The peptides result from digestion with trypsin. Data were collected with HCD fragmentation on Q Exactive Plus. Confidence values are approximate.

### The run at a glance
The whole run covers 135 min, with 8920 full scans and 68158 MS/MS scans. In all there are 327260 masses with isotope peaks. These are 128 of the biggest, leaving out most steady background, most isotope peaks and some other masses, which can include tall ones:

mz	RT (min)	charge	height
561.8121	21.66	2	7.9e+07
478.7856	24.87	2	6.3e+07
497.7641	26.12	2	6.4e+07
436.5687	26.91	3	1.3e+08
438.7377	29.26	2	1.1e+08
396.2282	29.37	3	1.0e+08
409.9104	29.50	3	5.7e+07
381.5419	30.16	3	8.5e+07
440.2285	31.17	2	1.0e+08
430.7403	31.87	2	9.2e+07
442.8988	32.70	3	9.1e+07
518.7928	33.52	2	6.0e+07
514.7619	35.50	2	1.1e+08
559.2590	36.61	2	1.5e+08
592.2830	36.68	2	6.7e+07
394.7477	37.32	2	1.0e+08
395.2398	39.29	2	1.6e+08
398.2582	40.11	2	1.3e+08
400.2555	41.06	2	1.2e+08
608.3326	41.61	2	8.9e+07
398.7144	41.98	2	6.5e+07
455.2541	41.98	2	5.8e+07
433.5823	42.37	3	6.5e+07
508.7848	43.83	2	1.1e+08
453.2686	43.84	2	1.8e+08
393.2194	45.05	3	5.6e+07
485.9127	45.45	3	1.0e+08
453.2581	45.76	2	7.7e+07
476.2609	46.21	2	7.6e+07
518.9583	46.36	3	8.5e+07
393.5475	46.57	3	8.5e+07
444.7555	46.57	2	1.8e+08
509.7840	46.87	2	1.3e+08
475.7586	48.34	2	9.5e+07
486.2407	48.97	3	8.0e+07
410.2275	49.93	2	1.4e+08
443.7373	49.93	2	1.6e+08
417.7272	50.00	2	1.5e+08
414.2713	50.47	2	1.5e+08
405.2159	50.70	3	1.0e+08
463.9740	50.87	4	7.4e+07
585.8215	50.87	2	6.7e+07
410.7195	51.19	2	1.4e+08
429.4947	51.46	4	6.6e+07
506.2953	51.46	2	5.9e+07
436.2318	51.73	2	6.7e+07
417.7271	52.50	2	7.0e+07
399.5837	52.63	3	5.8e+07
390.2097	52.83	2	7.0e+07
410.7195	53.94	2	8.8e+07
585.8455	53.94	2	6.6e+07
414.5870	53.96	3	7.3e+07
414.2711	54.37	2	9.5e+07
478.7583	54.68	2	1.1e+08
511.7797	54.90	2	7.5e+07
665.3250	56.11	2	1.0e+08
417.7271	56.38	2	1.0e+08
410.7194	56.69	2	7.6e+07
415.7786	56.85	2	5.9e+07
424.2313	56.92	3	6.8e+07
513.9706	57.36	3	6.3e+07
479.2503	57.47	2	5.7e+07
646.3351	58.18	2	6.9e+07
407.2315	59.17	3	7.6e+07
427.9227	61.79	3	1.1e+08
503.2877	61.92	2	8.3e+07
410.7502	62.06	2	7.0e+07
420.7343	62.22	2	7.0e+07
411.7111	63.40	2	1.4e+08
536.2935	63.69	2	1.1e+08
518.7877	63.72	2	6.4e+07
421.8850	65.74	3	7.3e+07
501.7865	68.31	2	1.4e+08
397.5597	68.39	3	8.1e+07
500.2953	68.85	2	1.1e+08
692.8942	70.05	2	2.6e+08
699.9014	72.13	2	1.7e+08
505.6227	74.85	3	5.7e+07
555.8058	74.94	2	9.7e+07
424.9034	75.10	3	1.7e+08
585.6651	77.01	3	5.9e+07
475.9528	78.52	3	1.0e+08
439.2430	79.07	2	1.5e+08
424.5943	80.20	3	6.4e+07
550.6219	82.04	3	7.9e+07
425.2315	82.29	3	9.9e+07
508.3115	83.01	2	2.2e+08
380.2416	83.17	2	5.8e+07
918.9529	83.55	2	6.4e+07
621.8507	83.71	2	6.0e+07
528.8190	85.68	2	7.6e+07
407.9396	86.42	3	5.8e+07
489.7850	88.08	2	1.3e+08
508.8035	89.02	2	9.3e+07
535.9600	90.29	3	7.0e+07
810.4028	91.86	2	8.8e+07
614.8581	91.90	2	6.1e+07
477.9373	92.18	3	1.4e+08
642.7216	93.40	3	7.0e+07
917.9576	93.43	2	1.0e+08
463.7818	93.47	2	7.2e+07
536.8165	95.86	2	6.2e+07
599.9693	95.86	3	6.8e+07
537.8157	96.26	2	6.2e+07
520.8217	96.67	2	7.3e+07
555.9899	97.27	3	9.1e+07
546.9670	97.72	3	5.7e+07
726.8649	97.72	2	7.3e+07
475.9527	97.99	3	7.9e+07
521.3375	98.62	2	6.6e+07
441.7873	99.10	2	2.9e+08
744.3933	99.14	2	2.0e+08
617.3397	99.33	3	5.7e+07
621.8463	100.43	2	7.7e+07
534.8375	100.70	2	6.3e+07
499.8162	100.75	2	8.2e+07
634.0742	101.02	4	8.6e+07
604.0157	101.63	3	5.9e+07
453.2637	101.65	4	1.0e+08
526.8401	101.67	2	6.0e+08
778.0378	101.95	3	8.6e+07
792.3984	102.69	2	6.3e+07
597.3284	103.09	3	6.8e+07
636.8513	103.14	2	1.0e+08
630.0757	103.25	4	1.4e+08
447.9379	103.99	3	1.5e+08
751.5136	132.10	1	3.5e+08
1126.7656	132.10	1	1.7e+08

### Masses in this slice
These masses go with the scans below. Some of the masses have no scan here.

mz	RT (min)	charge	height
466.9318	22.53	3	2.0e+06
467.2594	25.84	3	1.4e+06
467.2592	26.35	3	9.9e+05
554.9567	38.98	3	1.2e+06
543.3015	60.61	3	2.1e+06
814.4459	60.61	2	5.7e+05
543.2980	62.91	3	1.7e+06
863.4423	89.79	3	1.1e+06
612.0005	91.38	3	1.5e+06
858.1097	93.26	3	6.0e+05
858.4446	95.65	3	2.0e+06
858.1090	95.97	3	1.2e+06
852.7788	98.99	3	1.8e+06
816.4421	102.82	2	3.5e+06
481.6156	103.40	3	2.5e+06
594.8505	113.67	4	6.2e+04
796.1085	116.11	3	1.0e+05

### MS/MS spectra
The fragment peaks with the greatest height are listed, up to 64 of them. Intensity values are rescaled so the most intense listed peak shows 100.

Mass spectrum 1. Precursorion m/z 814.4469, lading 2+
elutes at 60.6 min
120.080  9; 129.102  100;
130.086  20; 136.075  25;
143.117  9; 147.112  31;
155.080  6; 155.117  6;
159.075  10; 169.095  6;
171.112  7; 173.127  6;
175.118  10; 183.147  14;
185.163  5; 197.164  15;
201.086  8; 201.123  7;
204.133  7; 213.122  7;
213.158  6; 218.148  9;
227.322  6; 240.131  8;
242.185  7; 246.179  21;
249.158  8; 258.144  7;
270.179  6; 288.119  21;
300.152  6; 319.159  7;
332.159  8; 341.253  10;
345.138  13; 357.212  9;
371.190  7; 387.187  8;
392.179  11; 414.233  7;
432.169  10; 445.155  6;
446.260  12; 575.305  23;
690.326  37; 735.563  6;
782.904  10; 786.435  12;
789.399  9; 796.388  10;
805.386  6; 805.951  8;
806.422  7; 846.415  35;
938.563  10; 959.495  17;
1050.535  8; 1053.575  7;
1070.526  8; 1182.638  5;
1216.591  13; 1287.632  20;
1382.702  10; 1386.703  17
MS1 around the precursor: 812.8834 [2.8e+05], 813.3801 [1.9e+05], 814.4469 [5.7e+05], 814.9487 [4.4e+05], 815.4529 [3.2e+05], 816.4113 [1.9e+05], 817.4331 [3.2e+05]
Candidates:
* KIVAEQLGVN[Deamidated]EAEVK | very high
Ion assignments: 129.102 is y1-H2O, 130.086 is y1-NH3, 143.117 is int(VA-CO), 147.112 is y1, 171.112 is int(VA), 185.163 is int(IV-CO), 201.086 is int(AE), 213.158 is int(IV), 242.185 is b2, 246.179 is y2, 270.179 is int(LGV), 300.152 is int(VAE), 341.253 is b3, 357.212 is y3-H2O, 371.190 is int(EQL), 445.155 is int(N[Deamidated]EAE), 446.260 is y4, 575.305 is y5, 690.326 is y6, 789.399 is y7, 846.415 is y8, 938.563 is b9, 959.495 is y9, 1053.575 is b10, 1070.526 is y10-NH3, 1182.638 is b11, 1216.591 is y11, 1287.632 is y12, 1382.702 is b13, 1386.703 is y13

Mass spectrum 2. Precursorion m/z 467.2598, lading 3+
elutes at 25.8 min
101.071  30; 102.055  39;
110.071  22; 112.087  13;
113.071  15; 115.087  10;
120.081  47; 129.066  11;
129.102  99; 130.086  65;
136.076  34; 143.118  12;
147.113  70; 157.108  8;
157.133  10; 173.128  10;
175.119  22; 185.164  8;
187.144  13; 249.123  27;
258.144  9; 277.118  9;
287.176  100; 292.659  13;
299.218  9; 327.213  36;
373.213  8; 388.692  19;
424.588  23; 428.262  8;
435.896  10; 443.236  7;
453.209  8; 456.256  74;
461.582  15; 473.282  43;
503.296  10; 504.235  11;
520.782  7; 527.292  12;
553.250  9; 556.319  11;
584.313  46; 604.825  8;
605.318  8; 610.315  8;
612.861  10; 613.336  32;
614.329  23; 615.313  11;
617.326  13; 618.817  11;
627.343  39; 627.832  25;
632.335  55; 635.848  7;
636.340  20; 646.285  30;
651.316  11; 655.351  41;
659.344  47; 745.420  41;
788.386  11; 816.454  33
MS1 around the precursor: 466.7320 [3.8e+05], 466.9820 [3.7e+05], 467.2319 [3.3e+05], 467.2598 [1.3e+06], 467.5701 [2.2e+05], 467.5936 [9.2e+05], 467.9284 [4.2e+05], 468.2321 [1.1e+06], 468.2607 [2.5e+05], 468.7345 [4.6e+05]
Candidates:
* RAVQ[Deamidated]QAIQ[Deamidated]RAEK | high
Ion assignments: 101.071 is imm(Q), 102.055 is imm(E), 112.087 is imm(R-NH3), 129.102 is y1-H2O, 130.086 is y1-NH3, 147.113 is y1, 258.144 is y2-H2O, 292.659 is b5^2+, 299.218 is a3, 327.213 is b3, 373.213 is y6^2+, 428.262 is a4, 456.256 is b4, 461.582 is p-NH3^3+, 503.296 is y4, 527.292 is b9^2+, 556.319 is a5, 584.313 is b5, 614.329 is y5-H2O, 615.313 is y5-NH3, 618.817 is b11-NH3^2+, 632.335 is y5, 655.351 is b6, 745.420 is y6, 816.454 is y7

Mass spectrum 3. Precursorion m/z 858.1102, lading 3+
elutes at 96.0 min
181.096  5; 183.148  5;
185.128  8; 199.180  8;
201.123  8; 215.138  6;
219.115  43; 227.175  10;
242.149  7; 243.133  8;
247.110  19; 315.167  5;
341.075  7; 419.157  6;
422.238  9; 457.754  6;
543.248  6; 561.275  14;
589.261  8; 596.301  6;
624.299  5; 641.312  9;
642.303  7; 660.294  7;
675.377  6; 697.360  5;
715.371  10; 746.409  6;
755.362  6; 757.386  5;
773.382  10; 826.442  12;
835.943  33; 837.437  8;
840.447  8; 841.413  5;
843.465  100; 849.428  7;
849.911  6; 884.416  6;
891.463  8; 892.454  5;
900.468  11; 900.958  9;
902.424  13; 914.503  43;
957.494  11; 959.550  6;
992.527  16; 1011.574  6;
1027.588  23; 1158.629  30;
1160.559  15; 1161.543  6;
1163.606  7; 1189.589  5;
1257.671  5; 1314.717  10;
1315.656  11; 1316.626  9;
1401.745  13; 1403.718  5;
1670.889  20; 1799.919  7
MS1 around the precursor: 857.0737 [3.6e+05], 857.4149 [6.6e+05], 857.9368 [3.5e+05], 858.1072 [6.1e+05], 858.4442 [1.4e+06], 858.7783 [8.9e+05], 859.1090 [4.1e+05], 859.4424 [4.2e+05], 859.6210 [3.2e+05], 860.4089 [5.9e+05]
Candidates:
* M[Oxidation]VGDGIAIEPTASGVMLAPASGRVEK | very high
Ion assignments: 185.128 is int(IA), 215.138 is int(IE-CO), 219.115 is a2, 242.149 is int(GIA), 243.133 is int(IE), 247.110 is b2, 315.167 is int(ASGV), 419.157 is b4, 422.238 is y8^2+, 457.754 is y9^2+, 589.261 is b6, 596.301 is b7-CH4SO, 660.294 is b7, 675.377 is y6, 746.409 is y7, 755.362 is b8-H2O, 773.382 is b8, 826.442 is y8-NH3, 835.943 is y17^2+, 843.465 is y8, 884.416 is b9-H2O, 891.463 is y18-H2O^2+, 900.468 is y18^2+, 902.424 is b9, 914.503 is y9, 992.527 is y20^2+, 1027.588 is y10, 1158.629 is y11, 1163.606 is y24^2+, 1314.717 is y13, 1401.745 is y14, 1670.889 is y17, 1799.919 is y18

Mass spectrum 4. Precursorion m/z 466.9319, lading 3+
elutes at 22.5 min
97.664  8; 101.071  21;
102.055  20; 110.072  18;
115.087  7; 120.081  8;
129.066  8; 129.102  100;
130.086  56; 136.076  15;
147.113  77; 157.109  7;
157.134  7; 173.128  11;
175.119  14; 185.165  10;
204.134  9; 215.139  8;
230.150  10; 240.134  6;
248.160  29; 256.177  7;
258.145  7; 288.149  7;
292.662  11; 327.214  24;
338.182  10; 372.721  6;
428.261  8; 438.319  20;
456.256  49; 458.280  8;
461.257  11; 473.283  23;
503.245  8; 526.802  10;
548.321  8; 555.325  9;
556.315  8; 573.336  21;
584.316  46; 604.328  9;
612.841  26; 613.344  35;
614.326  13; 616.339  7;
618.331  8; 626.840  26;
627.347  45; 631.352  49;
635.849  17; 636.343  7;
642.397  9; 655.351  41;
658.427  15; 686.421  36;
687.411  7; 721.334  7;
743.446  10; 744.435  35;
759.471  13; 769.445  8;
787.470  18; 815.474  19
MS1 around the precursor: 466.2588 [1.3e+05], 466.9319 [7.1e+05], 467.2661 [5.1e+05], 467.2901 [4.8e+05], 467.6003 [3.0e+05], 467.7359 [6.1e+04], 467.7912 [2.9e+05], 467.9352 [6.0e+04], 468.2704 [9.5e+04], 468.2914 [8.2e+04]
Relative to scan 2, this peptide measures about 0.98 Da lighter. Shared peaks include scan 2's b3, b4, b5, b5^2+, b6 and y1. Shifted by that mass, divided by the ion's charge: scan 2's b9^2+ to 526.802, y5 to 631.352, y6 to 744.435, y6^2+ to 372.721, y7 to 815.474.
Candidates:
* RAVQ[Deamidated]QAIQRAEK | high
Ion assignments: 101.071 is imm(Q), 102.055 is imm(E), 129.102 is y1-H2O, 130.086 is y1-NH3, 147.113 is y1, 258.145 is y2-H2O, 292.662 is b5^2+, 327.214 is b3, 372.721 is y6^2+, 428.261 is a4, 456.256 is b4, 461.257 is p-NH3^3+, 526.802 is b9^2+, 584.316 is b5, 612.841 is y11-H2O^2+, 613.344 is y5-H2O, 614.326 is y5-NH3, 618.331 is b11-NH3^2+, 626.840 is b11^2+, 631.352 is y5, 655.351 is b6, 744.435 is y6, 815.474 is y7

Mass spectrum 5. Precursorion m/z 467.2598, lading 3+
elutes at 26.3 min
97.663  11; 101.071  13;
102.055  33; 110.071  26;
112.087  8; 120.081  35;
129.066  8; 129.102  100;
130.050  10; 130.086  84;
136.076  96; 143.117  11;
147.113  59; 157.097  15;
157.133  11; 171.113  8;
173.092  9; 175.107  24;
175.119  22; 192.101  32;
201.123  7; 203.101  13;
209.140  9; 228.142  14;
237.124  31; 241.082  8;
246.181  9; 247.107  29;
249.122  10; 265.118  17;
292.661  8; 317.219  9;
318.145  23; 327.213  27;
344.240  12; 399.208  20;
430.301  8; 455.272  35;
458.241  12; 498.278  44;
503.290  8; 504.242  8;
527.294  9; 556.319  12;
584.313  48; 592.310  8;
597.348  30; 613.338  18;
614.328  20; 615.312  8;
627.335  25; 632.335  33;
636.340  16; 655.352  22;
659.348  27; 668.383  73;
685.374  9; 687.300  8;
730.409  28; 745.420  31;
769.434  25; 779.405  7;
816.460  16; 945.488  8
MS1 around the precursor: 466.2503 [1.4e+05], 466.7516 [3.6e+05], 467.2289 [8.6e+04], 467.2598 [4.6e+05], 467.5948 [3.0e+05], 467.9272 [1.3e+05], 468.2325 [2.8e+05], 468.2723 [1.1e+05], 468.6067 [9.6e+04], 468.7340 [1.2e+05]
Same precursor as scan 2 and at about the same time. A modification may sit on another residue here, which would move the fragments between the two sites. The peaks in common include that scan's b5^2+, b6, b9^2+, y1, y4, y5, y6 and y7.
Candidates:
* RAVQQ[Deamidated]AIQ[Deamidated]RAEK | very high
Ion assignments: 101.071 is imm(Q), 102.055 is imm(E), 112.087 is imm(R-NH3), 129.102 is y1-H2O, 130.086 is y1-NH3, 147.113 is y1, 228.142 is b2, 292.661 is b5^2+, 327.213 is b3, 455.272 is b4, 503.290 is y4, 527.294 is b9^2+, 556.319 is a5, 584.313 is b5, 614.328 is y5-H2O, 615.312 is y5-NH3, 627.335 is b11^2+, 632.335 is y5, 655.352 is b6, 745.420 is y6, 816.460 is y7, 945.488 is y8

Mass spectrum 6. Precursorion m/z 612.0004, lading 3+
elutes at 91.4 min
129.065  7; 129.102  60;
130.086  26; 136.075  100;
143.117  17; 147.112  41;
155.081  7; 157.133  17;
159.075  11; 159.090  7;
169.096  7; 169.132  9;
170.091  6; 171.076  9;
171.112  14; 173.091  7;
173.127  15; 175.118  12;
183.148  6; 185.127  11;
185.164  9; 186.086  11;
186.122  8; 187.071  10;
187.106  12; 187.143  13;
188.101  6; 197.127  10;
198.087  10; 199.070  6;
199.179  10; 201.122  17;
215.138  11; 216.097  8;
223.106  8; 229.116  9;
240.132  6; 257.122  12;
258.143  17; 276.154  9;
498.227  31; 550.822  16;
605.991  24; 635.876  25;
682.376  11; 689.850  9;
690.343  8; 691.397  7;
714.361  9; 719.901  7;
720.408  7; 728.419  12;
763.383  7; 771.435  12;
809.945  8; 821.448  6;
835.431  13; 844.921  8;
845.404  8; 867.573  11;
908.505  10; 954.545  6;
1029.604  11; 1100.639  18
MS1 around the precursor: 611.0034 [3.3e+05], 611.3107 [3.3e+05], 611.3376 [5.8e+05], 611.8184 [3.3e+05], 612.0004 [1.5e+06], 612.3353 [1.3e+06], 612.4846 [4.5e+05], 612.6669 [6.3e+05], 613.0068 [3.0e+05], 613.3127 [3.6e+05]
Candidates:
* QSYGQGIANAVRVTLEK | high
Ion assignments: 129.102 is y1-H2O, 130.086 is y1-NH3, 136.075 is imm(Y), 143.117 is int(GI-CO), 147.112 is y1, 157.133 is int(IA-CO), 171.112 is int(GI), 173.127 is int(VT-CO), 185.127 is int(IA), 186.086 is int(GQ), 187.143 is int(TL-CO), 188.101 is a2, 197.127 is int(TL-H2O), 198.087 is b2-H2O, 199.070 is b2-NH3, 201.122 is int(VT), 215.138 is int(TL), 216.097 is b2, 257.122 is int(ANA), 258.143 is y2-H2O, 276.154 is y2, 550.822 is y10^2+, 605.991 is p-H2O^3+, 635.876 is y12^2+, 691.397 is y13-NH3^2+, 719.901 is y14-NH3^2+, 720.408 is y14-NH3^2+ 13C, 728.419 is y14^2+, 809.945 is y15^2+, 835.431 is b16-H2O^2+, 1029.604 is y9, 1100.639 is y10

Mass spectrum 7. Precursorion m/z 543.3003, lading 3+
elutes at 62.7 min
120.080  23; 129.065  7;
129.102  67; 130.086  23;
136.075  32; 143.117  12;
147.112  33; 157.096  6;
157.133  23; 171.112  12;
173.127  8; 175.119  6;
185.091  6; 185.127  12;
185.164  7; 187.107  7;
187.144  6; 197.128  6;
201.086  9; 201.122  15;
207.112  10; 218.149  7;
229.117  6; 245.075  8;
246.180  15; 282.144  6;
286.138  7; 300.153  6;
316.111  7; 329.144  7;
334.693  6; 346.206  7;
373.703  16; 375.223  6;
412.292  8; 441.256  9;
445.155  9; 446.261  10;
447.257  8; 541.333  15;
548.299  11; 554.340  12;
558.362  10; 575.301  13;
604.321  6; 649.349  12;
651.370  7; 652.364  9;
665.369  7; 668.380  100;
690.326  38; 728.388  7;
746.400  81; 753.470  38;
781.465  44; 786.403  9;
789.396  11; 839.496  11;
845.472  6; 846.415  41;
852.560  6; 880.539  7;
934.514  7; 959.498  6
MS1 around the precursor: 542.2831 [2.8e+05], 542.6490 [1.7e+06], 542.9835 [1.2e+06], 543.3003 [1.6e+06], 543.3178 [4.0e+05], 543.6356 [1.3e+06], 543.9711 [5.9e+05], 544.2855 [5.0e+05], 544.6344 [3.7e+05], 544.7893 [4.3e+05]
Same neutral mass as scan 1, in a different charge state, but 2 min later. The peaks in common include scan 1's y1, y2, y4, y5, y6, y7, y8 and y9.
Candidates:
* KIVAEQLGVN[Deamidated]EAEVK | very high
Ion assignments: 129.102 is y1-H2O, 130.086 is y1-NH3, 147.112 is y1, 246.180 is y2, 282.144 is int(VAE-H2O), 300.153 is int(VAE), 316.111 is int(N[Deamidated]EA), 329.144 is int(AEQ), 375.223 is y3, 412.292 is b4, 445.155 is int(N[Deamidated]EAE), 446.261 is y4, 541.333 is b5, 575.301 is y5, 652.364 is b6-NH3, 690.326 is y6, 789.396 is y7, 839.496 is b8, 846.415 is y8, 959.498 is y9

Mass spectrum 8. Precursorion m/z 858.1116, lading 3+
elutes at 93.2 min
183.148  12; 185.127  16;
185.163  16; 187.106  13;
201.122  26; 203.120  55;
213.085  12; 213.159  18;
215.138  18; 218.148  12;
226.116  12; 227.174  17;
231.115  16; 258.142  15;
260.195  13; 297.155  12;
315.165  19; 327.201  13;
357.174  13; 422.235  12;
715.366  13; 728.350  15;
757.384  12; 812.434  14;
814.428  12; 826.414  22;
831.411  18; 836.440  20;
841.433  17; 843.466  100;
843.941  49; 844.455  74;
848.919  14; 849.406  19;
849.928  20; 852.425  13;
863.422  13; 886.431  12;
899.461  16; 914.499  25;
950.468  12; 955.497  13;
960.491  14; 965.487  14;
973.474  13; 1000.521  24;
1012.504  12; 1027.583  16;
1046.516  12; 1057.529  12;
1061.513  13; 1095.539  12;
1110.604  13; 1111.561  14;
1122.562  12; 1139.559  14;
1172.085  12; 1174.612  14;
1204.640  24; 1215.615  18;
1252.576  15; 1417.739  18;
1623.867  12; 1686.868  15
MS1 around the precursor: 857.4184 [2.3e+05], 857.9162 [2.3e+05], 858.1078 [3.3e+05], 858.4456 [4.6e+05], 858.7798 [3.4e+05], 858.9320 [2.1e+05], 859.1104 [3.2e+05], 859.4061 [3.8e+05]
The same precursor as scan 3, but 3 min earlier. A modification may sit on another residue here, which would move the fragments between the two sites. Recurring here: scan 3's y8, y8^2+, y9 and y10.
Candidates:
* MVGDGIAIEPTASGVM[Oxidation]LAPASGRVEK | high
Ion assignments: 203.120 is a2, 231.115 is b2, 258.142 is y2-H2O, 315.165 is int(ASGV), 357.174 is int(DGIA), 422.235 is y8^2+, 757.384 is b8, 814.428 is y25^3+, 843.466 is y8, 843.941 is y17^2+, 852.425 is p-NH3^3+, 886.431 is b9, 899.461 is y18-H2O^2+, 914.499 is y9, 1000.521 is y20^2+, 1027.583 is y10, 1174.612 is y11, 1417.739 is y14, 1686.868 is y17

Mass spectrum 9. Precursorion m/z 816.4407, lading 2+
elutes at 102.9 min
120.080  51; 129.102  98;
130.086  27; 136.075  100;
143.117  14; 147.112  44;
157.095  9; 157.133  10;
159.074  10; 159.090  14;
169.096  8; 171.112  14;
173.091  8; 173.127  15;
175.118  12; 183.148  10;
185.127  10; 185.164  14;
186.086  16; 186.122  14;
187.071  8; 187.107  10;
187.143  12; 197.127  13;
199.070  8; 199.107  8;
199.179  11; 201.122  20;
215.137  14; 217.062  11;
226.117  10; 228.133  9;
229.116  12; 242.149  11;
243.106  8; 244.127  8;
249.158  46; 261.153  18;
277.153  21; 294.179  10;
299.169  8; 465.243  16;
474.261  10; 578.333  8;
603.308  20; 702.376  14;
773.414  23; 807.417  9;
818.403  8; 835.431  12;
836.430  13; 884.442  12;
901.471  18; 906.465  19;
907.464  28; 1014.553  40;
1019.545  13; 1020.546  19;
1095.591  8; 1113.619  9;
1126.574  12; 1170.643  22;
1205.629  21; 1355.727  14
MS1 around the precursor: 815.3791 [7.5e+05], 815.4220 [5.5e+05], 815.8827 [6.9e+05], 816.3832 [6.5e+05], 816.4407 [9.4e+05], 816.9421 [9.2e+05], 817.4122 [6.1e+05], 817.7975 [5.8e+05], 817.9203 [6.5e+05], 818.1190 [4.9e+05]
Candidates:
* YLGQGVLQAVENVNK | very high
Ion assignments: 129.102 is y1-H2O, 130.086 is y1-NH3, 136.075 is imm(Y), 147.112 is y1, 243.106 is int(GQG), 244.127 is y2-NH3, 249.158 is a2, 261.153 is y2, 277.153 is b2, 299.169 is int(LGQ), 474.261 is y4, 603.308 is y5, 702.376 is y6, 773.414 is y7, 884.442 is y8-NH3, 901.471 is y8, 1014.553 is y9, 1113.619 is y10, 1170.643 is y11, 1355.727 is y13

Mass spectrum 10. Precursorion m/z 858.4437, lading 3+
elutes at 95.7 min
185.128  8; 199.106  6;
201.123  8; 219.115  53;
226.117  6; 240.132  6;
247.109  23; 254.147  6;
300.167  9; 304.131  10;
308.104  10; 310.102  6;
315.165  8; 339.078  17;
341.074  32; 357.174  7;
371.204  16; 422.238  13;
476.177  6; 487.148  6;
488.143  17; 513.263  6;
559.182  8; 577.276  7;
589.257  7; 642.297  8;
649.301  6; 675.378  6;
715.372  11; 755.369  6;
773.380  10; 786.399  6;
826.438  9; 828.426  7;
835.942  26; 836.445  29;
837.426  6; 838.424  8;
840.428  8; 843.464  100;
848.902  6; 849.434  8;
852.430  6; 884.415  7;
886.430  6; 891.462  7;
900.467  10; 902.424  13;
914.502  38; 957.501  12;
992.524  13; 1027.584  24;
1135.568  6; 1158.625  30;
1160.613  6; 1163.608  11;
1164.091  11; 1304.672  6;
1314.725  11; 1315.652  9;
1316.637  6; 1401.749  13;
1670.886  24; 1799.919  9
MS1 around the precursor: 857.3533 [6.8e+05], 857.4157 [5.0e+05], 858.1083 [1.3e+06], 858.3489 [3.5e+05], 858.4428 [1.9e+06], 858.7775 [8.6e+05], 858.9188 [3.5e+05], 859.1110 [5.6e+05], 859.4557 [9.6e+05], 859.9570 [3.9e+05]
Candidates:
* M[Oxidation]VGDGIAIEPTASGVMLAPASGRVEK via the M+1 peak | very high
Ion assignments: 185.128 is int(IA), 199.106 is int(PT), 219.115 is a2, 240.132 is b3-CH4SO, 247.109 is b2, 304.131 is b3, 315.165 is int(ASGV), 357.174 is int(DGIA), 422.238 is y8^2+, 476.177 is b5, 513.263 is int(PTASGV), 589.257 is b6, 642.297 is b7-H2O, 675.378 is y6, 755.369 is b8-H2O, 773.380 is b8, 826.438 is y8-NH3, 835.942 is y17^2+, 836.445 is y17^2+ 13C, 838.424 is b9-CH4SO, 843.464 is y8, 852.430 is p-NH3^3+, 884.415 is b9-H2O, 891.462 is y18-H2O^2+, 900.467 is y18^2+, 902.424 is b9, 914.502 is y9, 992.524 is y20^2+, 1027.584 is y10, 1158.625 is y11, 1163.608 is y24^2+, 1314.725 is y13, 1401.749 is y14, 1670.886 is y17, 1799.919 is y18

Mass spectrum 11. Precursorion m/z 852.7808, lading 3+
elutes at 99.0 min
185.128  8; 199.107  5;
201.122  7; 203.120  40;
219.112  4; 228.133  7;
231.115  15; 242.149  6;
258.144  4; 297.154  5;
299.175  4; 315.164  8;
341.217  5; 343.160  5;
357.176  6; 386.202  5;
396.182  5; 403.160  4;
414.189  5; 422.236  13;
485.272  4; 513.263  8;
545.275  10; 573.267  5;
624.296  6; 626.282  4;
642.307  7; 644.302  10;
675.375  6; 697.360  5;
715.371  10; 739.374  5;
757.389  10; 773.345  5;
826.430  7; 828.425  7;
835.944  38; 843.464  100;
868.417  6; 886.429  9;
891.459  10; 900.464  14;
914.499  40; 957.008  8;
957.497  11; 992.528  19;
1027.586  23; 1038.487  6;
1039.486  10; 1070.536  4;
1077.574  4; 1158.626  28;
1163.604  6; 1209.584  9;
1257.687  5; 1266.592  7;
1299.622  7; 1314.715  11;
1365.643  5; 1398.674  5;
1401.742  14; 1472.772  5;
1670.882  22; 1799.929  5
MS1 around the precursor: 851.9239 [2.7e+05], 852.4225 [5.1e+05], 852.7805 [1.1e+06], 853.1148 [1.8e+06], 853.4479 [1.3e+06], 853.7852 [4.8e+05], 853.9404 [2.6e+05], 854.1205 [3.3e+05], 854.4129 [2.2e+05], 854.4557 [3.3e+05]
Relative to scan 3, the neutral mass is about 15.99 Da lighter. Recurring here: that scan's y13, y14, y17, y17^2+, y18, y18^2+, y20^2+ and y24^2+. Moved by the same mass: that scan's b2 to 231.115, b4 to 403.160, b6 to 573.267, b7 to 644.302, b8 to 757.389.
Candidates:
* MVGDGIAIEPTASGVMLAPASGRVEK | very high
Ion assignments: 185.128 is int(IA), 199.107 is int(PT), 203.120 is a2, 231.115 is b2, 242.149 is int(GIA), 258.144 is y2-H2O, 315.164 is int(ASGV), 343.160 is int(GDGI), 357.176 is int(DGIA), 403.160 is b4, 422.236 is y8^2+, 513.263 is int(PTASGV), 545.275 is a6, 573.267 is b6, 644.302 is b7, 675.375 is y6, 739.374 is b8-H2O, 757.389 is b8, 826.430 is y8-NH3, 835.944 is y17^2+, 843.464 is y8, 868.417 is b9-H2O, 886.429 is b9, 891.459 is y18-H2O^2+, 900.464 is y18^2+, 914.499 is y9, 957.008 is y19^2+, 992.528 is y20^2+, 1027.586 is y10, 1077.574 is y22^2+, 1158.626 is y11, 1163.604 is y24^2+, 1257.687 is y12, 1299.622 is b14, 1314.715 is y13, 1398.674 is b15, 1401.742 is y14, 1472.772 is y15, 1670.882 is y17, 1799.929 is y18

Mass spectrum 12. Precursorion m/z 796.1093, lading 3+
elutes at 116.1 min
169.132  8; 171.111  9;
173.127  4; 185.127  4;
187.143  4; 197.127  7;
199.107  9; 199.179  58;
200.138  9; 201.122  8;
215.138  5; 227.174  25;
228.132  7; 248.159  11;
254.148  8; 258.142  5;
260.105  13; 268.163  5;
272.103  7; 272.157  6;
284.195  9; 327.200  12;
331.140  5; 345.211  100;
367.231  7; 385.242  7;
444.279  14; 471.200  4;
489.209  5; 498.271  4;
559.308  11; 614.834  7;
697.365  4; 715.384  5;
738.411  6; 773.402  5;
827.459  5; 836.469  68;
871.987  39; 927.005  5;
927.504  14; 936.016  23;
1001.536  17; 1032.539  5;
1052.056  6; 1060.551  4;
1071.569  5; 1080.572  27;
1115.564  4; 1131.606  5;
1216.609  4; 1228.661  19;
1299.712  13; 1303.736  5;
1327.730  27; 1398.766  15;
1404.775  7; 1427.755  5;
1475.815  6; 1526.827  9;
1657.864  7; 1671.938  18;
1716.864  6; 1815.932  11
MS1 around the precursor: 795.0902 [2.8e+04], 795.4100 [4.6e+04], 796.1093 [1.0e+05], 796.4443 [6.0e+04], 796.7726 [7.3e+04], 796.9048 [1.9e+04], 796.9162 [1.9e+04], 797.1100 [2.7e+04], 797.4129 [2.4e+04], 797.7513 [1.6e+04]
Candidates:
* LLGTMQAPVATFVRTLNEVPTK | very high
Ion assignments: 169.132 is int(PV-CO), 171.111 is int(LG), 187.143 is int(TL-CO), 197.127 is int(PV), 199.107 is int(PT), 199.179 is a2, 215.138 is int(TL), 227.174 is b2, 248.159 is y2, 254.148 is int(LGT-H2O), 260.105 is int(MQ), 268.163 is int(APV), 272.157 is int(LGT), 284.195 is b3, 327.200 is y3-H2O, 331.140 is int(MQA), 345.211 is y3, 367.231 is b4-H2O, 385.242 is b4, 444.279 is y4, 498.271 is b5-H2O, 697.365 is b7-H2O, 738.411 is y13^2+, 827.459 is y15-H2O^2+, 836.469 is y15^2+, 871.987 is y16^2+, 927.005 is y17-H2O^2+, 927.504 is y17-NH3^2+, 936.016 is y17^2+, 1001.536 is y18^2+, 1052.056 is y19^2+, 1071.569 is y20-H2O^2+, 1080.572 is y20^2+, 1303.736 is y11, 1404.775 is y12, 1475.815 is y13, 1671.938 is y15
Another precursor seems to contribute: NLFTGWVDVPLSDK/2 at m/z 795.91, with 228.132 is b2, 559.308 is y5, 773.402 is y7, 1115.564 is y10, 1216.609 is y11

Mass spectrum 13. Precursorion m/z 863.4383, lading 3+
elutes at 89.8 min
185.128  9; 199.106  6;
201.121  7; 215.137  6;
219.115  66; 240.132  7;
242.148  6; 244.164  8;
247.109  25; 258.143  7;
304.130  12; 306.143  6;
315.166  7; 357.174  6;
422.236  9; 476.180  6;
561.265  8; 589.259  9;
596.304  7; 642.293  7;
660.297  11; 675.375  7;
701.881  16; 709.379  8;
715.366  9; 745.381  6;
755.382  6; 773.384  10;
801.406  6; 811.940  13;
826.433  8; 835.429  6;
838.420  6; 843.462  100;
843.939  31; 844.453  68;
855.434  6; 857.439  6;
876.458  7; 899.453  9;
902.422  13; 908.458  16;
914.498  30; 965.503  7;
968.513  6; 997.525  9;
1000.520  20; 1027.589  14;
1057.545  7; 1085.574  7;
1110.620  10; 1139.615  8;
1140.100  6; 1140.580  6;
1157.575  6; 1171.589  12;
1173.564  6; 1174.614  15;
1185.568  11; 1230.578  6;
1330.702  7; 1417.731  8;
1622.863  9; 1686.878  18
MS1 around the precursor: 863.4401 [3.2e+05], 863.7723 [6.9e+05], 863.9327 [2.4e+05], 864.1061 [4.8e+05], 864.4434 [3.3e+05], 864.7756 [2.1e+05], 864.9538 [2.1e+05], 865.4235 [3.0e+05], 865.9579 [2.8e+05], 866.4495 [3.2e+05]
Compared with scan 8, this peptide measures about 15.98 Da heavier. Shared peaks include scan 8's y8^2+, y9, y10, y11, y14, y17, y17^2+ and y20^2+. Shifted by that mass: scan 8's b9 to 902.422.
Candidates:
* M[Oxidation]VGDGIAIEPTASGVM[Oxidation]LAPASGRVEK | very high
Ion assignments: 185.128 is int(IA), 199.106 is int(PT), 219.115 is a2, 240.132 is b3-CH4SO, 242.148 is int(GIA), 247.109 is b2, 258.143 is y2-H2O, 304.130 is b3, 315.166 is int(ASGV), 357.174 is int(DGIA), 422.236 is y8^2+, 476.180 is b5, 561.265 is a6, 589.259 is b6, 596.304 is b7-CH4SO, 642.293 is b7-H2O, 660.297 is b7, 675.375 is y6, 709.379 is y14^2+, 745.381 is a8, 773.384 is b8, 811.940 is y17-CH4SO^2+, 826.433 is y8-NH3, 835.429 is y17-NH3^2+, 838.420 is b9-CH4SO, 843.462 is y8, 843.939 is y17^2+, 857.439 is p-H2O^3+, 876.458 is y18-CH4SO^2+, 899.453 is y18-H2O^2+, 902.422 is b9, 908.458 is y18^2+, 914.498 is y9, 1000.520 is y20^2+, 1027.589 is y10, 1085.574 is y22^2+, 1110.620 is y11-CH4SO, 1157.575 is y11-NH3, 1171.589 is y24^2+, 1174.614 is y11, 1330.702 is y13, 1417.731 is y14, 1622.863 is y17-CH4SO, 1686.878 is y17

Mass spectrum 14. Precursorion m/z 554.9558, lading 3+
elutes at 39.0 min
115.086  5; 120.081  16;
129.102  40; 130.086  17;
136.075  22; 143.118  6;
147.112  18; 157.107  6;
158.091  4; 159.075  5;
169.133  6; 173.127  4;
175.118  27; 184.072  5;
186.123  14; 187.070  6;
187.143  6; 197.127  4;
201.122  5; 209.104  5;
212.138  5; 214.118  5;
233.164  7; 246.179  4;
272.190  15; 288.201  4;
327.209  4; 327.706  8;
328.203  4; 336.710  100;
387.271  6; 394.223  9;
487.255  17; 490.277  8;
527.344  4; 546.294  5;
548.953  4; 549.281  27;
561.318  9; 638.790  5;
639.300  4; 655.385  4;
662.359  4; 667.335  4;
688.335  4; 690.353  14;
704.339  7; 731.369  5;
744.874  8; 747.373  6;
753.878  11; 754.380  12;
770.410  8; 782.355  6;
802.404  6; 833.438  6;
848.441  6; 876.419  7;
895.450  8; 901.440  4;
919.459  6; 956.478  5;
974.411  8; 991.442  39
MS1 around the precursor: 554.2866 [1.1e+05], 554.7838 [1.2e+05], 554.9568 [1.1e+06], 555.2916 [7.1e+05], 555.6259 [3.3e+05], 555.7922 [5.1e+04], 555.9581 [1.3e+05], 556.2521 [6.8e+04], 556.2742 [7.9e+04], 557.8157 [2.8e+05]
Candidates:
* RVAYAEGEDERVLR | very high
Ion assignments: 120.081 is b2-NH3^2+, 136.075 is imm(Y), 157.107 is y1-H2O, 158.091 is y1-NH3, 159.075 is int(EG-CO), 175.118 is y1, 187.070 is int(EG), 272.190 is y4^2+, 288.201 is y2, 327.209 is b3, 327.706 is y5-H2O^2+, 336.710 is y5^2+, 387.271 is y3, 394.223 is y6^2+, 487.255 is y8^2+, 490.277 is b4, 548.953 is p-H2O^3+, 549.281 is p-NH3^3+, 561.318 is b5, 638.790 is b11^2+, 655.385 is y5-NH3, 662.359 is a6, 688.335 is b12^2+, 690.353 is b6, 704.339 is y12^2+, 744.874 is b13^2+, 747.373 is b7, 753.878 is y13^2+, 754.380 is y13^2+ 13C, 770.410 is y6-NH3, 876.419 is b8, 956.478 is y8-NH3, 974.411 is b9-NH3, 991.442 is b9

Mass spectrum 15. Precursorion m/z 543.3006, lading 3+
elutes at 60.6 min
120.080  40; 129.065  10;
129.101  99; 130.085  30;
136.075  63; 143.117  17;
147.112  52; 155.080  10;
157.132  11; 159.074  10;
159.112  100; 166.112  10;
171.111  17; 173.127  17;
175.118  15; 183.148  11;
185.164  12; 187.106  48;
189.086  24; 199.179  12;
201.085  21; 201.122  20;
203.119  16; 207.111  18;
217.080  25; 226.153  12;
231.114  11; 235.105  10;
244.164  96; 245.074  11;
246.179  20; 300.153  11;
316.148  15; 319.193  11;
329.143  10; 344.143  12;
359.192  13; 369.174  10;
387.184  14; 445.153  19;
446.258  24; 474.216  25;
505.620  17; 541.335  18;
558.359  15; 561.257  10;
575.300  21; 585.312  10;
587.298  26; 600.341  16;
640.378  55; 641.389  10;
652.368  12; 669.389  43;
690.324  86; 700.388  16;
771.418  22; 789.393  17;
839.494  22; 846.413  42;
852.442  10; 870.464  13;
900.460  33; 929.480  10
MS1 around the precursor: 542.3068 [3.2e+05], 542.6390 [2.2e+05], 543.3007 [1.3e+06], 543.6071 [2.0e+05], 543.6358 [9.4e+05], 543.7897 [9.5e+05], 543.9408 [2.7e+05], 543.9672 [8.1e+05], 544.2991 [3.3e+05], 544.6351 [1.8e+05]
The same neutral mass as scan 1, at another charge and at about the same time. Shared peaks include scan 1's y1, y2, y4, y5, y6, y7 and y8.
Candidates:
* KIVAEQLGVN[Deamidated]EAEVK | very high
Ion assignments: 129.101 is y1-H2O, 130.085 is y1-NH3, 147.112 is y1, 246.179 is y2, 300.153 is int(VAE), 329.143 is int(AEQ), 344.143 is int(VN[Deamidated]E), 445.153 is int(N[Deamidated]EAE), 446.258 is y4, 541.335 is b5, 575.300 is y5, 641.389 is a6, 652.368 is b6-NH3, 669.389 is b6, 690.324 is y6, 789.393 is y7, 839.494 is b8, 846.413 is y8

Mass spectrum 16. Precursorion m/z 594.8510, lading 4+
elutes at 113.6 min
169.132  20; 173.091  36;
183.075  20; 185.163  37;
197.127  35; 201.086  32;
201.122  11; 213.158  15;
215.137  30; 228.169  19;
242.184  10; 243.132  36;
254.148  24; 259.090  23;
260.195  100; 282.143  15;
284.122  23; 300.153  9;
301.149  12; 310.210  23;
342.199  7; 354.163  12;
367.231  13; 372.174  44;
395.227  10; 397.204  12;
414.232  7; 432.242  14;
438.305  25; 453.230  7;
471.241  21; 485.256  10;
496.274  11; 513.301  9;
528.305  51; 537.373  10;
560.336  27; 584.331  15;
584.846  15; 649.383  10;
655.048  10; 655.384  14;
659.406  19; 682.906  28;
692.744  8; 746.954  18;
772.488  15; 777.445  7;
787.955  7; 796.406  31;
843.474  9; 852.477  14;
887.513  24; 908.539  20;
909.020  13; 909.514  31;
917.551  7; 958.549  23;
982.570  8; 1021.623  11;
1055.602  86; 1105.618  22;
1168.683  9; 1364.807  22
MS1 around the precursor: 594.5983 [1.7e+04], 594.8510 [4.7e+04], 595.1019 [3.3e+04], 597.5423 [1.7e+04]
Candidates:
* EAVIEEIVKPVLPADLVKGDIK via the M+1 peak | very high
Ion assignments: 169.132 is int(PV-CO), 173.091 is a2, 183.075 is b2-H2O, 185.163 is int(VI-CO), 197.127 is int(PV), 201.086 is b2, 213.158 is int(VI), 215.137 is int(IE-CO), 228.169 is int(VK), 242.184 is y2-H2O, 243.132 is int(IE), 259.090 is int(EE), 260.195 is y2, 282.143 is b3-H2O, 284.122 is int(PAD), 300.153 is b3, 301.149 is int(KGD), 310.210 is int(PVL), 342.199 is int(VIE), 354.163 is int(IEE-H2O), 372.174 is int(IEE), 395.227 is b4-H2O, 397.204 is int(LPAD), 414.232 is y4-H2O, 432.242 is y4, 438.305 is int(IVKP), 471.241 is int(VIEE), 485.256 is int(IEEI), 496.274 is int(PADLV), 528.305 is y10^2+, 560.336 is y5, 584.846 is y11^2+, 655.048 is y18^3+, 655.384 is y18^3+ 13C, 659.406 is y6, 682.906 is y13^2+, 692.744 is y19^3+, 746.954 is y14^2+, 772.488 is y7, 887.513 is y8, 908.539 is y17-H2O^2+, 917.551 is y17^2+, 958.549 is y9, 1055.602 is y10, 1168.683 is y11, 1364.807 is y13

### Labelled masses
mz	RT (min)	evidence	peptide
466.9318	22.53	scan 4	RAVQ[Deamidated]QAIQRAEK
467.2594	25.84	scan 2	RAVQ[Deamidated]QAIQ[Deamidated]RAEK
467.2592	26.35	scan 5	RAVQQ[Deamidated]AIQ[Deamidated]RAEK
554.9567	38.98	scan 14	RVAYAEGEDERVLR
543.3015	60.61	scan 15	KIVAEQLGVN[Deamidated]EAEVK
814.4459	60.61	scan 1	KIVAEQLGVN[Deamidated]EAEVK
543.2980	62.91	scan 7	KIVAEQLGVN[Deamidated]EAEVK
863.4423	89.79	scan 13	M[Oxidation]VGDGIAIEPTASGVM[Oxidation]LAPASGRVEK
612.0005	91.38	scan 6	QSYGQGIANAVRVTLEK
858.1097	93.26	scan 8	MVGDGIAIEPTASGVM[Oxidation]LAPASGRVEK
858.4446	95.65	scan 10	M[Oxidation]VGDGIAIEPTASGVMLAPASGRVEK via the M+1 peak
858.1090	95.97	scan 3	M[Oxidation]VGDGIAIEPTASGVMLAPASGRVEK
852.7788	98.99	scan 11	MVGDGIAIEPTASGVMLAPASGRVEK
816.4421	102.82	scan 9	YLGQGVLQAVENVNK
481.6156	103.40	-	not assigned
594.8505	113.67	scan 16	EAVIEEIVKPVLPADLVKGDIK via the M+1 peak
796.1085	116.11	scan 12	LLGTMQAPVATFVRTLNEVPTK